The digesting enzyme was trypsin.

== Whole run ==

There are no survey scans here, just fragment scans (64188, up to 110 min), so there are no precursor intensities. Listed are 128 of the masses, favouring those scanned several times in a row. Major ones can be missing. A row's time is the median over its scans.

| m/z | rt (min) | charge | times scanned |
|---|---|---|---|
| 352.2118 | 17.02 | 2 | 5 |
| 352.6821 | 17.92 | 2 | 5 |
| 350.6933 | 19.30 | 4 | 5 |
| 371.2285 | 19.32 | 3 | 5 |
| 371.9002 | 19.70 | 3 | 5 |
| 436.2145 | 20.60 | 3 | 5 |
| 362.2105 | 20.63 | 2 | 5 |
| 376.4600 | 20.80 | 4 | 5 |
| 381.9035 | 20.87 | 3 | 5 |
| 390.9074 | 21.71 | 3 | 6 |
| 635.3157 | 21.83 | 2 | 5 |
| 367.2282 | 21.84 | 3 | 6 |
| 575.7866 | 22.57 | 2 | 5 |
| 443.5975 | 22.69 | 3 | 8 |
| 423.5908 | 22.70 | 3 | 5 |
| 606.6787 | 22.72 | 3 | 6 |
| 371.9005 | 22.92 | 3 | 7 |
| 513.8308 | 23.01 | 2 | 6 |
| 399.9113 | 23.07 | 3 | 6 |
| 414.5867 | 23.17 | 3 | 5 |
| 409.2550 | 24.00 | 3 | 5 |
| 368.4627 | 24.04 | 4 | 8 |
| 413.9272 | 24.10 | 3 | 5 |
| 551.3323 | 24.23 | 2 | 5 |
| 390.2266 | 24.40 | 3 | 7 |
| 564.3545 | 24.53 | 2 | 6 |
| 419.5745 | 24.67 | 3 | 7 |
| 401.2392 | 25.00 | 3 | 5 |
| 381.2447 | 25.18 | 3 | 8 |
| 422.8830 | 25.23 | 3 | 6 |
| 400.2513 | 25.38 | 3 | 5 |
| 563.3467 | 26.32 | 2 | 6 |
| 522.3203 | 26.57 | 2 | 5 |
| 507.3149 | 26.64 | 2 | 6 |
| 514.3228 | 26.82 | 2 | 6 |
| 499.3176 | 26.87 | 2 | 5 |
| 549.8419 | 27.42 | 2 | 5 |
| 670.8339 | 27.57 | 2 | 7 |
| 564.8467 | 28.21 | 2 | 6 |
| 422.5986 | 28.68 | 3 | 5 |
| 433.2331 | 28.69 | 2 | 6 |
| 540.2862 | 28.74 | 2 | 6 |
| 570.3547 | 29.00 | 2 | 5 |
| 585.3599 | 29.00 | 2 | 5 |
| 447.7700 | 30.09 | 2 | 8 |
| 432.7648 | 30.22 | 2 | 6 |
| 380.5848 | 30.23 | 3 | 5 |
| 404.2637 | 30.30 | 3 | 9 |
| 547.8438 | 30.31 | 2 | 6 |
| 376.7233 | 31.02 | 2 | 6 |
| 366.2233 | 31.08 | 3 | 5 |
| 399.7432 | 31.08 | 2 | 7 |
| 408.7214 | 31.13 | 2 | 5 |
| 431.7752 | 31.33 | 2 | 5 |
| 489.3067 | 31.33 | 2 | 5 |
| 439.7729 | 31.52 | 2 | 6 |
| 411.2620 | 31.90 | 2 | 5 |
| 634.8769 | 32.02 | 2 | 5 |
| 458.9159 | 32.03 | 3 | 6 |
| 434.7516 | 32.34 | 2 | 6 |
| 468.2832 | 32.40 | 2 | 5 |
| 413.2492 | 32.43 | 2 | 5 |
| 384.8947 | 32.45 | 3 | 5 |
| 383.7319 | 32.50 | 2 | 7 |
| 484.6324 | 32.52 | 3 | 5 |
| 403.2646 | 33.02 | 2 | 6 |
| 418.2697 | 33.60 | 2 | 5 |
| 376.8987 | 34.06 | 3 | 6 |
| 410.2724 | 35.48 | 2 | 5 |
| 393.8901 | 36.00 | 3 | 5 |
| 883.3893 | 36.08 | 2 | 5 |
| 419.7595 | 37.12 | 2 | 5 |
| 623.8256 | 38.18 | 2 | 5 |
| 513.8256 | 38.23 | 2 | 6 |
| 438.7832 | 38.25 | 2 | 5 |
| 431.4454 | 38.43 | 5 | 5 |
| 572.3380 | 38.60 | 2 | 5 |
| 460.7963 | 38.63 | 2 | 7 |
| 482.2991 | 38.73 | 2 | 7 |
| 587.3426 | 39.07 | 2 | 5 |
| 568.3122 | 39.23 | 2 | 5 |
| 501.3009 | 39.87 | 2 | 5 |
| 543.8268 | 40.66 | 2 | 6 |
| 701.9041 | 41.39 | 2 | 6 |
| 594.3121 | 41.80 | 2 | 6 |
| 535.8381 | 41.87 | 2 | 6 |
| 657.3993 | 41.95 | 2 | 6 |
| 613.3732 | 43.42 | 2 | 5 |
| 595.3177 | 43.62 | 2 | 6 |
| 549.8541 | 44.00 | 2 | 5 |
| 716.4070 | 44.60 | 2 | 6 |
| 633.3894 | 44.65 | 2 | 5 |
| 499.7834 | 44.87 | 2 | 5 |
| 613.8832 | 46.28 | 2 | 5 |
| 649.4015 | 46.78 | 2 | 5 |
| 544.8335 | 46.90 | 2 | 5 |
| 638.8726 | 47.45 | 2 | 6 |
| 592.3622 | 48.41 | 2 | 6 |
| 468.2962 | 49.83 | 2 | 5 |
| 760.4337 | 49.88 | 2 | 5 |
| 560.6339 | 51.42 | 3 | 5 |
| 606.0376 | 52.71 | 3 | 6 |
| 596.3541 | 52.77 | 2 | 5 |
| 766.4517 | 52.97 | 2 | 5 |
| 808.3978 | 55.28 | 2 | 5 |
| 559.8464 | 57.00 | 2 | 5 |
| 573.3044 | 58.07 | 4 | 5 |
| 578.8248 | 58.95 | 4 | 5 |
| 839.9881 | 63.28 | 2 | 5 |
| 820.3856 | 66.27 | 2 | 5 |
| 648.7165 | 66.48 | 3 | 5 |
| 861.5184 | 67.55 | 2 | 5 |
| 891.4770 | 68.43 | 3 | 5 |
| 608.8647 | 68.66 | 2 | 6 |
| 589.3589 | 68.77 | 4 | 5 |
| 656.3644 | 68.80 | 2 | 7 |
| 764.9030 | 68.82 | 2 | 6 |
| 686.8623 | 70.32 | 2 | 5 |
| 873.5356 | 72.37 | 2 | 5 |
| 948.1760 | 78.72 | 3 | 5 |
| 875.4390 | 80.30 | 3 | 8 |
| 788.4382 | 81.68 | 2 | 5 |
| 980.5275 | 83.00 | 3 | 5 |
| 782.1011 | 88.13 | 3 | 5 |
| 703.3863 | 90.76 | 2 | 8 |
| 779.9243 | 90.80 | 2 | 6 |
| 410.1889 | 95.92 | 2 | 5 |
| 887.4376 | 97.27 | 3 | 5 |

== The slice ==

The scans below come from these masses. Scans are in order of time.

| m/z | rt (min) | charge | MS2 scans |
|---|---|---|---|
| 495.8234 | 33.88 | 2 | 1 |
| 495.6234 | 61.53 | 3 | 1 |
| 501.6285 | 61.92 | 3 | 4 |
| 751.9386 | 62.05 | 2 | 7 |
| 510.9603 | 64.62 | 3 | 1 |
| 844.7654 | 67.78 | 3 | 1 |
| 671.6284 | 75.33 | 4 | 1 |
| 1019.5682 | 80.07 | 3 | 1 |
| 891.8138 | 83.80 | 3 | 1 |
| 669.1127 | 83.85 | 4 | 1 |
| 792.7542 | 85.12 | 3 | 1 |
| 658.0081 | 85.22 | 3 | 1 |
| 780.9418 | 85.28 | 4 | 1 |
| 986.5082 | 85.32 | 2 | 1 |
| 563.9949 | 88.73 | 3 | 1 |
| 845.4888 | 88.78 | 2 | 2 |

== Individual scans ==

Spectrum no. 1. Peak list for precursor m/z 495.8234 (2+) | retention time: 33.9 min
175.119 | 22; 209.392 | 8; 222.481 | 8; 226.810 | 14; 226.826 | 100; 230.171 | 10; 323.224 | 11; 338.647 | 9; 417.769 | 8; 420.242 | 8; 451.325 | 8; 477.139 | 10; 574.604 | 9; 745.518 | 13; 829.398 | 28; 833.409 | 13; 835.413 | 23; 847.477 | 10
Proposed peptides: unassigned

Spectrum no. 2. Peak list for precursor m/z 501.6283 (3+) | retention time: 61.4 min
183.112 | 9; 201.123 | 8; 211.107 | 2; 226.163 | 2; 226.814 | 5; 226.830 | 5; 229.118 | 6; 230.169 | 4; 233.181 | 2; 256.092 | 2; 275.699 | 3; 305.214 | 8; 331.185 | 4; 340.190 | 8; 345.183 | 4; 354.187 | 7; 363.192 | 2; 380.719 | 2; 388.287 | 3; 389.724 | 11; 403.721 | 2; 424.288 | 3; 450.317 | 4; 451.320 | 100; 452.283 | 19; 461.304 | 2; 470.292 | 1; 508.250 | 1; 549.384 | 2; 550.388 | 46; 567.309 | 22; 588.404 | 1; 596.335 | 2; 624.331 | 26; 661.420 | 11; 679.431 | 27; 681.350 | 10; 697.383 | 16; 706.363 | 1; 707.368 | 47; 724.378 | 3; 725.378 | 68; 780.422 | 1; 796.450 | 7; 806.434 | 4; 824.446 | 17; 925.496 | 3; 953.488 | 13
Proposed peptides:
  [TMTpro]-FDGTVEVK[TMTpro] | 99%
Peak labels: 451.320 (y1), 725.378 (b4), 707.368 (b4-H2O), 550.388 (y2), 679.431 (y3), 624.331 (b3), 567.309 (b2), 452.283 (b1), 824.446 (b5), 697.383 (a4), 953.488 (b6), 661.420 (y3-H2O), 183.112 (internal TV-H2O), 305.214 (intact tag), 201.123 (internal TV), 796.450 (a5), 229.118 (internal VE), 806.434 (b5-H2O), 424.288 (a1), 925.496 (a6), 275.699 (y2 2+), 596.335 (a3), 226.163 (y1 2+), 211.107 (internal VE-H2O)

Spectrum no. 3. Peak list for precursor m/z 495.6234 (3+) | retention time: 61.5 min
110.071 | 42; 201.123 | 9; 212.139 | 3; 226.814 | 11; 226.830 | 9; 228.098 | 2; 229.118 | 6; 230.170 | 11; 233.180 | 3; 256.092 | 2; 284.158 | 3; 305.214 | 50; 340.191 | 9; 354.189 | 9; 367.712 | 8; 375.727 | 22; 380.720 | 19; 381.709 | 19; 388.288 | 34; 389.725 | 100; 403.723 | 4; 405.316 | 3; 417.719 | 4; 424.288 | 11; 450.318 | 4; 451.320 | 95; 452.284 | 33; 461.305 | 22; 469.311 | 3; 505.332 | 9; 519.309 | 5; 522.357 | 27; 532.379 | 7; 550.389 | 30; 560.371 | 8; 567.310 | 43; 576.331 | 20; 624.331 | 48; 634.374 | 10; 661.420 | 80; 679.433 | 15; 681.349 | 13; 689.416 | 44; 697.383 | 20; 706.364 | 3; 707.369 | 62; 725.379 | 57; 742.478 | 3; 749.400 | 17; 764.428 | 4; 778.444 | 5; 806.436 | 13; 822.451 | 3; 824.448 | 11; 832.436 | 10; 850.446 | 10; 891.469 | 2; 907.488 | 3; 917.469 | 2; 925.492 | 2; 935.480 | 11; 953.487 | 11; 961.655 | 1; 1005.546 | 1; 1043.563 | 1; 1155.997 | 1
Proposed peptides: no reliable match

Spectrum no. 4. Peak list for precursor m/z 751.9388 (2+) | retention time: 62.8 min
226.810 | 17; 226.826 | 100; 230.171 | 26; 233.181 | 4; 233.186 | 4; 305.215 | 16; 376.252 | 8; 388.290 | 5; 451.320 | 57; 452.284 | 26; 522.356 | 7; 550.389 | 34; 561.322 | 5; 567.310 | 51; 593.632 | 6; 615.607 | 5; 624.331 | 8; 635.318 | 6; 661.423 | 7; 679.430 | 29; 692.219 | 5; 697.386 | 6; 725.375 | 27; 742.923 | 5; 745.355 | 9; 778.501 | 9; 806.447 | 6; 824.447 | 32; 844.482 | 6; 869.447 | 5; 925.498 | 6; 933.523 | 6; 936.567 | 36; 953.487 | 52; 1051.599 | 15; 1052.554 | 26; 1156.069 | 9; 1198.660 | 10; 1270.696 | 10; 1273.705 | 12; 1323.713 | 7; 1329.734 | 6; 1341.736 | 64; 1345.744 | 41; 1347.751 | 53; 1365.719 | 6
The same neutral mass as scan 2, in a different charge state. The peaks in common include scan 2's b2, b3, b4, b5, b6, y1, y2 and y3.
Proposed peptides:
  [TMTpro]-FDGTVEVK[TMTpro] | 99%
Peak labels: 451.320 (y1), 953.487 (b6), 567.310 (b2), 936.567 (y6), 550.389 (y2), 824.447 (b5), 679.430 (y3), 725.375 (b4), 1052.554 (b7), 452.284 (b1), 305.215 (intact tag), 1051.599 (y7), 778.501 (y4), 624.331 (b3), 661.423 (y3-H2O), 697.386 (a4), 925.498 (a6)

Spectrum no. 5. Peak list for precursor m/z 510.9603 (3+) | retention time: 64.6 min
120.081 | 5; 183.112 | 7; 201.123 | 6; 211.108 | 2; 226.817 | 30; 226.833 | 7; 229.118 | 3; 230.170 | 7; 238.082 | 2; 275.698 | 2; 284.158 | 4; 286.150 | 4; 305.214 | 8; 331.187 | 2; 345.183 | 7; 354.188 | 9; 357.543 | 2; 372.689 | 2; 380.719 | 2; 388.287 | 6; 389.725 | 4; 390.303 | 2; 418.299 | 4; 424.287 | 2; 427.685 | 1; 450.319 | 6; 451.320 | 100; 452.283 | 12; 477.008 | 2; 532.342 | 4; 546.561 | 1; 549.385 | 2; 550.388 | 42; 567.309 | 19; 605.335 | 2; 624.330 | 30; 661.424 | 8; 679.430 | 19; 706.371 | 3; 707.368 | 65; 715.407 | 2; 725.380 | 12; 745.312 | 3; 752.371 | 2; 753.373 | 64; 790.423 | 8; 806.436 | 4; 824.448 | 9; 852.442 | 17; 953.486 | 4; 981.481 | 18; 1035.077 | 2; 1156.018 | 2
Against scan 2, this peptide measures about 28.00 Da heavier. Shared peaks include scan 2's b1, b2, b3, y1, y2, y2 2+ and y3. Moved by the same mass: scan 2's b4 to 753.373, b5 to 852.442, b6 to 981.481.
Proposed peptides:
  [TMTpro]-FDGT[Formyl]VEVK[TMTpro] | 75%
Peak labels: 451.320 (y1), 753.373 (b4), 550.388 (y2), 624.330 (b3), 679.430 (y3), 567.309 (b2), 981.481 (b6), 852.442 (b5), 452.283 (b1), 725.380 (a4), 824.448 (a5), 661.424 (y3-H2O), 305.214 (intact tag), 201.123 (internal T[Formyl]V-CO), 120.081 (immonium F), 953.486 (a6), 229.118 (internal T[Formyl]V), 275.698 (y2 2+), 424.287 (a1), 211.108 (internal T[Formyl]V-H2O)

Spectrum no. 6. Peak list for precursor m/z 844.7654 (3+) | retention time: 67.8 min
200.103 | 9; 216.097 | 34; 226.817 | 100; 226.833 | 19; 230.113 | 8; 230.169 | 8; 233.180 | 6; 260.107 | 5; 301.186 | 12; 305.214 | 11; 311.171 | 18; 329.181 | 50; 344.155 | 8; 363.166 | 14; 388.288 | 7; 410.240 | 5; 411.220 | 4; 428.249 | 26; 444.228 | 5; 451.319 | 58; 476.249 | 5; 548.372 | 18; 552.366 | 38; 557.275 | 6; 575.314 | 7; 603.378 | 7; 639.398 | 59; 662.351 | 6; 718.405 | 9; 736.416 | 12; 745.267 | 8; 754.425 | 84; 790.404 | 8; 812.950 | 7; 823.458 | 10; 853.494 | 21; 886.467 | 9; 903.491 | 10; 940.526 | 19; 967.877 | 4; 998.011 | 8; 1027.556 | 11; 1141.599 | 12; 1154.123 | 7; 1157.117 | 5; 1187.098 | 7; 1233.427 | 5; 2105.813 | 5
Proposed peptides:
  NTLVYAQLMQTQNSSVDSTK[TMTpro] | 99%
Peak labels: 754.425 (y4), 639.398 (y3), 451.319 (y1), 329.181 (b3), 552.366 (y2), 216.097 (b2), 428.249 (b4), 853.494 (y5), 940.526 (y6), 311.171 (b3-H2O), 363.166 (internal YAQ), 301.186 (a3), 1141.599 (y8), 736.416 (y4-H2O), 305.214 (intact tag), 1027.556 (y7), 903.491 (b8), 886.467 (b8-NH3), 200.103 (internal AQ), 230.113 (internal QT), 344.155 (internal TQN), 790.404 (b7), 662.351 (b6), 444.228 (internal AQLM), 476.249 (internal YAQL), 410.240 (b4-H2O), 260.107 (internal MQ), 411.220 (b4-NH3)

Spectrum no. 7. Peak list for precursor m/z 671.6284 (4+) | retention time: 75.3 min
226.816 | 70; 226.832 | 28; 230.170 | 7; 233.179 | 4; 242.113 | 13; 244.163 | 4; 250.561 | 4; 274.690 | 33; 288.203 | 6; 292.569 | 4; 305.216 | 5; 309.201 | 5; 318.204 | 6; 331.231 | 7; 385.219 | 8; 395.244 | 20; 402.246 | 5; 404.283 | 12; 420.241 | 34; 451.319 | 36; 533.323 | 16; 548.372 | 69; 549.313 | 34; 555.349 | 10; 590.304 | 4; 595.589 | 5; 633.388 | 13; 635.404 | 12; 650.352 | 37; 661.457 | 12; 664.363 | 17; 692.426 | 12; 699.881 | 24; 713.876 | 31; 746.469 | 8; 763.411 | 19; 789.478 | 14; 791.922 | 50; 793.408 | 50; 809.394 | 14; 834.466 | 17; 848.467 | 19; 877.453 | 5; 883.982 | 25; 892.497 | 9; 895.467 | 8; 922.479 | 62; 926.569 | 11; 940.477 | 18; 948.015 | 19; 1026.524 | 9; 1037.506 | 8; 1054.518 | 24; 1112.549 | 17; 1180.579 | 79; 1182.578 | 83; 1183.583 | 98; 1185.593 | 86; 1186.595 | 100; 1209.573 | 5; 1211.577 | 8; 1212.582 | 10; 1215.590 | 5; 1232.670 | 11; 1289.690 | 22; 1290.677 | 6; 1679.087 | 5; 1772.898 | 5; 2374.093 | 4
Proposed peptides:
  [TMTpro]-VTQLDEELGHVGLAQPGSPK[TMTpro] | 99%
Peak labels: 548.372 (y2), 791.922 (b12 2+), 451.319 (y1), 274.690 (y2 2+), 713.876 (b10 2+), 883.982 (b14 2+), 1289.690 (b9), 395.244 (y5 2+), 763.411 (b11 2+), 948.015 (b15 2+), 848.467 (b13 2+), 789.478 (y5), 242.113 (internal PGS), 633.388 (b3), 404.283 (b1), 635.404 (y3), 692.426 (y4), 1232.670 (b8), 746.469 (b4), 318.204 (y3 2+), 305.216 (intact tag), 309.201 (y3-H2O 2+)
Probably co-isolated: [TMTpro]-DIMEFNLR [z=2] - 288.203 (y2), 402.246 (y3), 533.323 (b2), 549.313 (y4), 664.363 (b3), 793.408 (b4), 809.394 (y6), 922.479 (y7), 940.477 (b5), 1054.518 (b6)

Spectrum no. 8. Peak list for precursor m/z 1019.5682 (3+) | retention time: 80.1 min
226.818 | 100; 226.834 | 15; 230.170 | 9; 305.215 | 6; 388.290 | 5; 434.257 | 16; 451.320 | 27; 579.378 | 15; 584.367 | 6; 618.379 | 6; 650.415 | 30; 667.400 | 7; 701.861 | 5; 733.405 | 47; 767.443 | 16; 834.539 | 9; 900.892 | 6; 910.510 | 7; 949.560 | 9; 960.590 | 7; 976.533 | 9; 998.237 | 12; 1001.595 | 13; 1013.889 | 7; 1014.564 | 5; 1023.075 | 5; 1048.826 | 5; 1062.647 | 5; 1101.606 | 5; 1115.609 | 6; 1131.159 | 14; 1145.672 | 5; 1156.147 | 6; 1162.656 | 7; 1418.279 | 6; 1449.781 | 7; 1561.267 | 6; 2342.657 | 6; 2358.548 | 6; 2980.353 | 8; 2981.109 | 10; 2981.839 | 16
Proposed peptides:
  [TMTpro]-EIADPAK[TMTpro]AEQWM[Oxidation]LDALAQK[TMTpro] | 50%
  [TMTpro]-EIADPAK[TMTpro]AEQWM[Oxidation]IDALAQK[TMTpro] | 50%
Peak labels (best match): 733.405 (b4), 650.415 (y3), 451.320 (y1), 767.443 (b9 2+), 434.257 (b1), 579.378 (y2), 998.237 (precursor-CH4SO 3+), 949.560 (y6), 834.539 (y5), 667.400 (b7 2+), 1162.656 (y15 2+), 1013.889 (precursor-NH3 3+), 618.379 (b3), 305.215 (intact tag), 1062.647 (y7)

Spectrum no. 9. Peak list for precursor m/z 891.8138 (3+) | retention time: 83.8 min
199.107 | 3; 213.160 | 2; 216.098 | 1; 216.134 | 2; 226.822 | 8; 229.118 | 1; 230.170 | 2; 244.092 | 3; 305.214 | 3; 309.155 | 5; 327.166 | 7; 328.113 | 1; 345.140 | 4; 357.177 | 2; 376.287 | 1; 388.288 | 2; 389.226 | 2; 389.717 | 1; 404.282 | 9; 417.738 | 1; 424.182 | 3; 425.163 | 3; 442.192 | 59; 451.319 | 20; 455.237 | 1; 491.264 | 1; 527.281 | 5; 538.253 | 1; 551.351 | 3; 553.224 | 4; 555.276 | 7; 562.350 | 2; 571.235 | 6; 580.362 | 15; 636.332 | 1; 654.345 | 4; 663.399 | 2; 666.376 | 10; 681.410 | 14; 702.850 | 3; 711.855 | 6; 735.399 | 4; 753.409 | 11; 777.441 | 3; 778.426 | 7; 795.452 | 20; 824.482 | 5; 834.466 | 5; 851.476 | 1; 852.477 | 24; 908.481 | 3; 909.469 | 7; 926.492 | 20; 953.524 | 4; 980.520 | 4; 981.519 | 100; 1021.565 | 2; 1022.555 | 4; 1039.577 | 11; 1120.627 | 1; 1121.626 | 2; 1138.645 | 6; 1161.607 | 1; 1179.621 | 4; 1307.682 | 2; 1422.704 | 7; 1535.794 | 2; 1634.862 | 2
Proposed peptides:
  [TMTpro]-VFDSVEPTQDIVIMNTEK[TMTpro] | 99%
Peak labels: 981.519 (b6), 442.192 (internal PTQD), 852.477 (b5), 795.452 (y4), 451.319 (y1), 926.492 (y5), 580.362 (y2), 681.410 (y3), 1039.577 (y6), 753.409 (b4), 666.376 (b3), 404.282 (b1), 327.166 (internal PTQ), 778.426 (y4-NH3), 1422.704 (b10), 555.276 (internal PTQDI), 909.469 (y5-NH3), 1138.645 (y7), 834.466 (b5-H2O), 309.155 (internal PTQ-H2O), 824.482 (a5), 953.524 (a6), 345.140 (internal TQD), 1022.555 (y6-NH3), 654.345 (internal PTQDIV), 735.399 (b4-H2O), 1179.621 (b8), 908.481 (y5-H2O), 777.441 (y4-H2O), 551.351 (b2), 305.214 (intact tag), 199.107 (internal PT), 244.092 (internal QD), 1121.626 (y7-NH3), 357.177 (internal QDI), 663.399 (y3-H2O), 213.160 (internal IV), 1021.565 (y6-H2O), 562.350 (y2-H2O), 389.226 (y4-H2O 2+), 1307.682 (b9), 1634.862 (b12), 1535.794 (b11), 216.098 (internal NT), 1161.607 (b8-H2O), 376.287 (a1), 229.118 (internal VE), 389.717 (y4-NH3 2+), 1120.627 (y7-H2O), 455.237 (y5-NH3 2+)

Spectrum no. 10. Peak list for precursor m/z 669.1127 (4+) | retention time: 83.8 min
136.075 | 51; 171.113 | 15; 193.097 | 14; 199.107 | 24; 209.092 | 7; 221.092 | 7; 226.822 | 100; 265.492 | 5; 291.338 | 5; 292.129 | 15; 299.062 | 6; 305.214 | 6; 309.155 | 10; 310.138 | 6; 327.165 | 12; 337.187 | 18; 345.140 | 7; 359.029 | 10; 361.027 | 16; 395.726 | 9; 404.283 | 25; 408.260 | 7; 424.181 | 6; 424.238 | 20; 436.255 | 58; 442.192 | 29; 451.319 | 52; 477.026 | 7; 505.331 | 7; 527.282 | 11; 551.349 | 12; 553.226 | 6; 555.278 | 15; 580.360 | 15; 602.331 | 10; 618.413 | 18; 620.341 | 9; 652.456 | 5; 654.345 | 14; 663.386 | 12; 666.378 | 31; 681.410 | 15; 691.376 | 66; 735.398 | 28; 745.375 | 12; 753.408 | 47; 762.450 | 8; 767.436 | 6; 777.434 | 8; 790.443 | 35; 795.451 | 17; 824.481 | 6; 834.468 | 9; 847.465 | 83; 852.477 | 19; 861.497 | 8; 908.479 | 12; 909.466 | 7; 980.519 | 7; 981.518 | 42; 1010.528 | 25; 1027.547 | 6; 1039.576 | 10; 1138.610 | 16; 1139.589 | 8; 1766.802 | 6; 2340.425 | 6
Same neutral mass as scan 9, in a different charge state and at about the same time. Recurring here: that scan's b4, b5, b6, y1, y2, y3, y4 and y6.
Proposed peptides:
  [TMTpro]-VFDSVEPTQDIVIMNTEK[TMTpro] | 99%
Peak labels: 451.319 (y1), 753.408 (b4), 981.518 (b6), 666.378 (b3), 442.192 (internal PTQD), 735.398 (b4-H2O), 404.283 (b1), 852.477 (b5), 795.451 (y4), 555.278 (internal PTQDI), 580.360 (y2), 681.410 (y3), 654.345 (internal PTQDIV), 908.479 (y5-H2O), 551.349 (b2), 327.165 (internal PTQ), 309.155 (internal PTQ-H2O), 1039.576 (y6), 834.468 (b5-H2O), 777.434 (y4-H2O), 909.466 (y5-NH3), 345.140 (internal TQD), 305.214 (intact tag), 824.481 (a5)

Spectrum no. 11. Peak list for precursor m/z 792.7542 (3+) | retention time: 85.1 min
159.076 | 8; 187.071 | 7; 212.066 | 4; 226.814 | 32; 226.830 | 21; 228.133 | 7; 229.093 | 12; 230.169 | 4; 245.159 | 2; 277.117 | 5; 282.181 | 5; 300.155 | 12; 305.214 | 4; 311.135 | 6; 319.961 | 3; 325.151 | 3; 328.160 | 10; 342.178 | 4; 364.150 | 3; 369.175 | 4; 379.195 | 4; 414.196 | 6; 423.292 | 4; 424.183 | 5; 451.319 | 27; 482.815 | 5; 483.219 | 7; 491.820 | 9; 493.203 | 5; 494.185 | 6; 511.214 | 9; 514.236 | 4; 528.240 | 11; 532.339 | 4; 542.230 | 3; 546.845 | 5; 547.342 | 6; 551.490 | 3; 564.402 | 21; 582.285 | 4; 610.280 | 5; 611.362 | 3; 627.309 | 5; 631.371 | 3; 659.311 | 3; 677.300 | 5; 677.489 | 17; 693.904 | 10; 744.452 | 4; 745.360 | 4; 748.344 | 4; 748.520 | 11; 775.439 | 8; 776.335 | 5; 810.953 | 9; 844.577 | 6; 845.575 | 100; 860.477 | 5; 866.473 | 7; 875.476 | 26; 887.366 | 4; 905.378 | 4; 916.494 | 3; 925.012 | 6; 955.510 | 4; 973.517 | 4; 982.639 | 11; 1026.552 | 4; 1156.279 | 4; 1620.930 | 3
Proposed peptides:
  DAINNVEAYFEQHPALLK[TMTpro] | 99%
Peak labels: 845.575 (y5), 451.319 (y1), 875.476 (y12 2+), 564.402 (y2), 677.489 (y3), 229.093 (internal NN), 300.155 (b3), 982.639 (y6), 748.520 (y4), 528.240 (b5), 693.904 (y9 2+), 328.160 (internal NNV), 511.214 (b5-NH3), 491.820 (y6 2+), 810.953 (y11 2+), 775.439 (y10 2+), 159.076 (a2), 866.473 (y12-H2O 2+), 228.133 (internal IN), 187.071 (b2), 925.012 (y13 2+), 414.196 (b4), 547.342 (y7-NH3 2+), 282.181 (internal PAL), 610.280 (b6-NH3), 277.117 (internal FE), 627.309 (b6), 342.178 (internal INN), 423.292 (y5 2+), 973.517 (y14-NH3 2+), 305.214 (intact tag), 916.494 (y13-NH3 2+), 611.362 (y8-H2O 2+), 364.150 (internal EAY)

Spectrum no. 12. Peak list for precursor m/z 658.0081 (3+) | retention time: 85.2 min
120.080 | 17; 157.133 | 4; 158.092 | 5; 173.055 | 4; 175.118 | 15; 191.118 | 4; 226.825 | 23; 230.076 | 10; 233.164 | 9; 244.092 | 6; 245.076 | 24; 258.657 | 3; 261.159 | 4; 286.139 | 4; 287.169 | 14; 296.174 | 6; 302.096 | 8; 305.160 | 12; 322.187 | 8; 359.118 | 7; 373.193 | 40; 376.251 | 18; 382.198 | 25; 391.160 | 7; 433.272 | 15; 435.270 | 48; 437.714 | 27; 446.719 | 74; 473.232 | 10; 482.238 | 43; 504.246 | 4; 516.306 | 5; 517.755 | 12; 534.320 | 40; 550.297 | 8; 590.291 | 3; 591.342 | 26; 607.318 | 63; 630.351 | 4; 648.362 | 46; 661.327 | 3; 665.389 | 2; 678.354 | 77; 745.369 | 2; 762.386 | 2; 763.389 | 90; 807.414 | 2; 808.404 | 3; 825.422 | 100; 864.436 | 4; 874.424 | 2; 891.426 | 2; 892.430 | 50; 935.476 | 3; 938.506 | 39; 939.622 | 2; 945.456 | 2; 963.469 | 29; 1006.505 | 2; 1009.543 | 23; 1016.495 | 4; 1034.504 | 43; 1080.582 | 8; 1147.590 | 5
Proposed peptides:
  [TMTpro]-AGTGGDEAALFAGDLFR | 99%
Peak labels: 825.422 (y7), 763.389 (b6), 678.354 (y6), 607.318 (y5), 892.430 (b7), 435.270 (y3), 648.362 (b5), 1034.504 (b9), 534.320 (b3), 938.506 (y8), 963.469 (b8), 591.342 (b4), 245.076 (internal DE), 1009.543 (y9), 376.251 (b1), 120.080 (immonium F), 175.118 (y1), 433.272 (b2), 305.160 (y2-NH3), 230.076 (internal GGD), 233.164 (internal LF-CO), 550.297 (y4), 322.187 (y2), 302.096 (internal GDE), 1080.582 (y10), 391.160 (internal FAGD), 359.118 (internal GGDE), 244.092 (internal AGD), 516.306 (b3-H2O), 1147.590 (b10), 158.092 (y1-NH3), 261.159 (internal LF), 286.139 (internal GDL), 1016.495 (b9-H2O), 173.055 (internal GD), 630.351 (b5-H2O), 864.436 (a7), 935.476 (a8), 590.291 (y5-NH3), 808.404 (y7-NH3), 661.327 (y6-NH3), 945.456 (b8-H2O), 1006.505 (a9), 807.414 (y7-H2O), 874.424 (b7-H2O)

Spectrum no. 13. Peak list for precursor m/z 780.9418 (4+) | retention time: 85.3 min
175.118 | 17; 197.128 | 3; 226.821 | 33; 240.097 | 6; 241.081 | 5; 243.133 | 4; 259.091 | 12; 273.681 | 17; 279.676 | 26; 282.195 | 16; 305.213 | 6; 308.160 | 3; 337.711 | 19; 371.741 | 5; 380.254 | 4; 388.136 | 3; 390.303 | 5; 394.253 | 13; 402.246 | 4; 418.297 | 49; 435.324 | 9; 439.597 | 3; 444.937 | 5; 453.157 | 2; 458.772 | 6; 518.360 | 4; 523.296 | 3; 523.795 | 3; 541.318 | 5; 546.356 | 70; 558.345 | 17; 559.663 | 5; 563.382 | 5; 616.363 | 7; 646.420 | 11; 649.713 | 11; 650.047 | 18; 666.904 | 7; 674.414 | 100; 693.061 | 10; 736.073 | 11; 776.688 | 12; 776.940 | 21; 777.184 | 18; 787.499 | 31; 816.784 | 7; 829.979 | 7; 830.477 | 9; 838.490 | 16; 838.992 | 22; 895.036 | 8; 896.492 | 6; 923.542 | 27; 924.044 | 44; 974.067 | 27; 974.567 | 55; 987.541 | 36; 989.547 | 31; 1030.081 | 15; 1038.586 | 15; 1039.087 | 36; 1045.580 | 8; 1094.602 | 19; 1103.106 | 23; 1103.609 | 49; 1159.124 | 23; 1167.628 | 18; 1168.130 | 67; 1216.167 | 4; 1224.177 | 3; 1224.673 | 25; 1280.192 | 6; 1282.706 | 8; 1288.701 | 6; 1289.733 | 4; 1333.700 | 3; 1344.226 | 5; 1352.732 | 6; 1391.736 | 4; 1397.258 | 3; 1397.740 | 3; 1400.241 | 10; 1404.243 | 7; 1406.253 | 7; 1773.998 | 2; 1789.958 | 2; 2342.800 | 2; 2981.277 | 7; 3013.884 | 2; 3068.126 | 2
Proposed peptides:
  [TMTpro]-LQQIEEETGLTIEQVK[TMTpro]DINRR | 99%
Peak labels: 674.414 (b3), 546.356 (b2), 974.567 (y14 2+ isotope), 1103.609 (y16 2+ isotope), 418.297 (b1), 924.044 (y13 2+ isotope), 1039.087 (y15 2+ isotope), 787.499 (b4), 923.542 (y13 2+), 974.067 (y14 2+), 279.676 (y4 2+), 1159.124 (y17-NH3 2+), 1103.106 (y16 2+), 838.992 (y11 2+ isotope), 776.940 (precursor-NH3 4+ isotope), 1094.602 (y16-NH3 2+), 1167.628 (y17 2+), 650.047 (y14 3+ isotope), 777.184 (precursor-NH3 4+ 2nd isotope), 558.345 (y4), 175.118 (y1), 838.490 (y11 2+), 1030.081 (y15-NH3 2+), 1038.586 (y15 2+), 776.688 (precursor-NH3 4+), 259.091 (internal EE), 649.713 (y14 3+), 646.420 (a3), 830.477 (y11-NH3 2+ isotope), 895.036 (y12 2+), 1045.580 (b6), 666.904 (y8 2+), 829.979 (y11-NH3 2+), 305.213 (intact tag), 390.303 (a1), 241.081 (internal EE-H2O), 541.318 (y4-NH3), 444.937 (y8 3+), 243.133 (internal IE), 518.360 (a2), 1224.177 (y18 2+), 388.136 (internal EEE)

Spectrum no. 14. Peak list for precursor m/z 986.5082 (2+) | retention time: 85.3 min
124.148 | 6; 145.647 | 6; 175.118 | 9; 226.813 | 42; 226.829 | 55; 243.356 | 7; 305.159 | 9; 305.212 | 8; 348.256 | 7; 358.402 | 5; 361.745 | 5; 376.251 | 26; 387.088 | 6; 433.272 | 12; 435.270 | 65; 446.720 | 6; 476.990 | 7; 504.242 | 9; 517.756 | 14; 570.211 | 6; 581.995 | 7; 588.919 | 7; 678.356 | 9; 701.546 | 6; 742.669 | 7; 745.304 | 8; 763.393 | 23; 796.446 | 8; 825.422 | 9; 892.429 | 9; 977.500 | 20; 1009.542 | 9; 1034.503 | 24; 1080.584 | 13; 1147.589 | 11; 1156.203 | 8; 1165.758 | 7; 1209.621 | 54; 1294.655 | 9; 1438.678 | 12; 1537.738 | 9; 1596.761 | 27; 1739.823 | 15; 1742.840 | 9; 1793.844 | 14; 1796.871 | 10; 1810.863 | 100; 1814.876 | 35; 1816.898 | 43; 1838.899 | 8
The same neutral mass as scan 12, at another charge and at about the same time. Recurring here: that scan's b9, b10, y1, y3, y6, y7, y9 and y10.
Proposed peptides:
  [TMTpro]-AGTGGDEAALFAGDLFR | 99%
Peak labels: 435.270 (y3), 1209.621 (y11), 1596.761 (y16), 376.251 (b1), 1034.503 (b9), 763.393 (b6), 977.500 (precursor-H2O 2+), 1080.584 (y10), 433.272 (b2), 1438.678 (y14), 1147.589 (b10), 305.159 (y2-NH3), 1009.542 (y9), 892.429 (b7), 175.118 (y1), 678.356 (y6), 825.422 (y7), 1294.655 (b11), 1537.738 (b14), 305.212 (intact tag), 348.256 (a1)

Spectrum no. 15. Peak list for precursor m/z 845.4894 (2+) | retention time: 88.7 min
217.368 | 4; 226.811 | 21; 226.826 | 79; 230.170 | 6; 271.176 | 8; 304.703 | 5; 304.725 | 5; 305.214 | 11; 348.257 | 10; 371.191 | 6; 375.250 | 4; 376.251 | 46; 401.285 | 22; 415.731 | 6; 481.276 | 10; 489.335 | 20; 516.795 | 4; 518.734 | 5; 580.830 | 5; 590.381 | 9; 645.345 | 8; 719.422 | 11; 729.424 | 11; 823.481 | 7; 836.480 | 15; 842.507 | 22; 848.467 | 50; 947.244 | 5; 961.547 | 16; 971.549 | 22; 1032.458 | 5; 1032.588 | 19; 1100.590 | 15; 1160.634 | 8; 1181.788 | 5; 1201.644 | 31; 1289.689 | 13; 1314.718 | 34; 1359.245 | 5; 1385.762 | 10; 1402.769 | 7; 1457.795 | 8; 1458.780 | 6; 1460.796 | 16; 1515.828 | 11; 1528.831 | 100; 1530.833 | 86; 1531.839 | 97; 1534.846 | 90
Proposed peptides:
  [TMTpro]-ALTEEIAQELLR | 99%
Peak labels: 848.467 (b5), 376.251 (b1), 1314.718 (y11), 1201.644 (y10), 971.549 (y8), 842.507 (y7), 401.285 (y3), 489.335 (b2), 1032.588 (b7), 961.547 (b6), 836.480 (precursor-H2O 2+), 1100.590 (y9), 1289.689 (b9), 305.214 (intact tag), 719.422 (b4), 729.424 (y6), 348.257 (a1), 590.381 (b3), 271.176 (y2-NH3), 1160.634 (b8), 1402.769 (b10), 371.191 (internal QEL)

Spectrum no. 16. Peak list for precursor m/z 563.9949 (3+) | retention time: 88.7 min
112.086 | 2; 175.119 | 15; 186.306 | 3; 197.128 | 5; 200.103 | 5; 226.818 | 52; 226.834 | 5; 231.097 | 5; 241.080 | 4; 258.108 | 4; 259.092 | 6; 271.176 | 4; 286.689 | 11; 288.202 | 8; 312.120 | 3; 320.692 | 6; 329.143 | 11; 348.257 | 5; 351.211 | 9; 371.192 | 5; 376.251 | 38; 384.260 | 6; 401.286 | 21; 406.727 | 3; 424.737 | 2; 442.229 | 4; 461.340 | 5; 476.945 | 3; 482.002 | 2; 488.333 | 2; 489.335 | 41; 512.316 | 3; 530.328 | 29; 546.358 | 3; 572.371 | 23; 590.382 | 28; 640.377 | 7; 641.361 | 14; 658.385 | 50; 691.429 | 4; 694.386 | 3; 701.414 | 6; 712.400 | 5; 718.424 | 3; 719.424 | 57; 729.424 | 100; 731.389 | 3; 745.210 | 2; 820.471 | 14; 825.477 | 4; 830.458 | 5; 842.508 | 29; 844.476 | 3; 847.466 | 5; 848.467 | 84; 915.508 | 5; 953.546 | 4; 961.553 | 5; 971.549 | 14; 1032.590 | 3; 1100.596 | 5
The same neutral mass as scan 15, at another charge and at about the same time. The peaks in common include that scan's b5, b6, b7, y3, y6, y7, y8 and y9.
Proposed peptides:
  [TMTpro]-ALTEEIAQELLR | 99%
Peak labels: 729.424 (y6), 848.467 (b5), 719.424 (b4), 658.385 (y5), 489.335 (b2), 376.251 (b1), 842.508 (y7), 530.328 (y4), 590.382 (b3), 572.371 (b3-H2O), 401.286 (y3), 175.119 (y1), 971.549 (y8), 820.471 (a5), 641.361 (y5-NH3), 329.143 (internal AQE), 288.202 (y2), 640.377 (y5-H2O), 701.414 (b4-H2O), 320.692 (y5-H2O 2+), 384.260 (y3-NH3), 259.092 (internal EE), 830.458 (b5-H2O), 231.097 (internal TE), 348.257 (a1), 712.400 (y6-NH3), 371.192 (internal QEL), 961.553 (b6), 1100.596 (y9), 461.340 (a2), 200.103 (internal AQ), 953.546 (y8-H2O), 241.080 (internal EE-H2O), 271.176 (y2-NH3), 258.108 (internal QE), 442.229 (internal EIAQ), 691.429 (a4), 825.477 (y7-NH3), 512.316 (y4-H2O), 1032.590 (b7), 112.086 (immonium R-NH3)

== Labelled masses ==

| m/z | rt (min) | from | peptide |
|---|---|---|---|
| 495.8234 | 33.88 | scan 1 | unknown |
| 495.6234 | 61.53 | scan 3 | unknown |
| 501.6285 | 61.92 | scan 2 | [TMTpro]-FDGTVEVK[TMTpro] |
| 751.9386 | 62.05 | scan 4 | [TMTpro]-FDGTVEVK[TMTpro] |
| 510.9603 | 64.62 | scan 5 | [TMTpro]-FDGT[Formyl]VEVK[TMTpro] (uncertain) |
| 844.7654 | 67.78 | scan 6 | NTLVYAQLMQTQNSSVDSTK[TMTpro] |
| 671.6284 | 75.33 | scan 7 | [TMTpro]-VTQLDEELGHVGLAQPGSPK[TMTpro] |
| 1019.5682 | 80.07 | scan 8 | [TMTpro]-EIADPAK[TMTpro]AEQWM[Oxidation]LDALAQK[TMTpro] (I or L uncertain) |
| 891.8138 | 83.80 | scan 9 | [TMTpro]-VFDSVEPTQDIVIMNTEK[TMTpro] |
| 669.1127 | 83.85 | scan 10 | [TMTpro]-VFDSVEPTQDIVIMNTEK[TMTpro] |
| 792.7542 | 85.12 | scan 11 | DAINNVEAYFEQHPALLK[TMTpro] |
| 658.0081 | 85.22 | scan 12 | [TMTpro]-AGTGGDEAALFAGDLFR |
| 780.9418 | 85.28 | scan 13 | [TMTpro]-LQQIEEETGLTIEQVK[TMTpro]DINRR |
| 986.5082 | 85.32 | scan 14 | [TMTpro]-AGTGGDEAALFAGDLFR |
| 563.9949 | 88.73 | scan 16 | [TMTpro]-ALTEEIAQELLR |
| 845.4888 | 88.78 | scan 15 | [TMTpro]-ALTEEIAQELLR |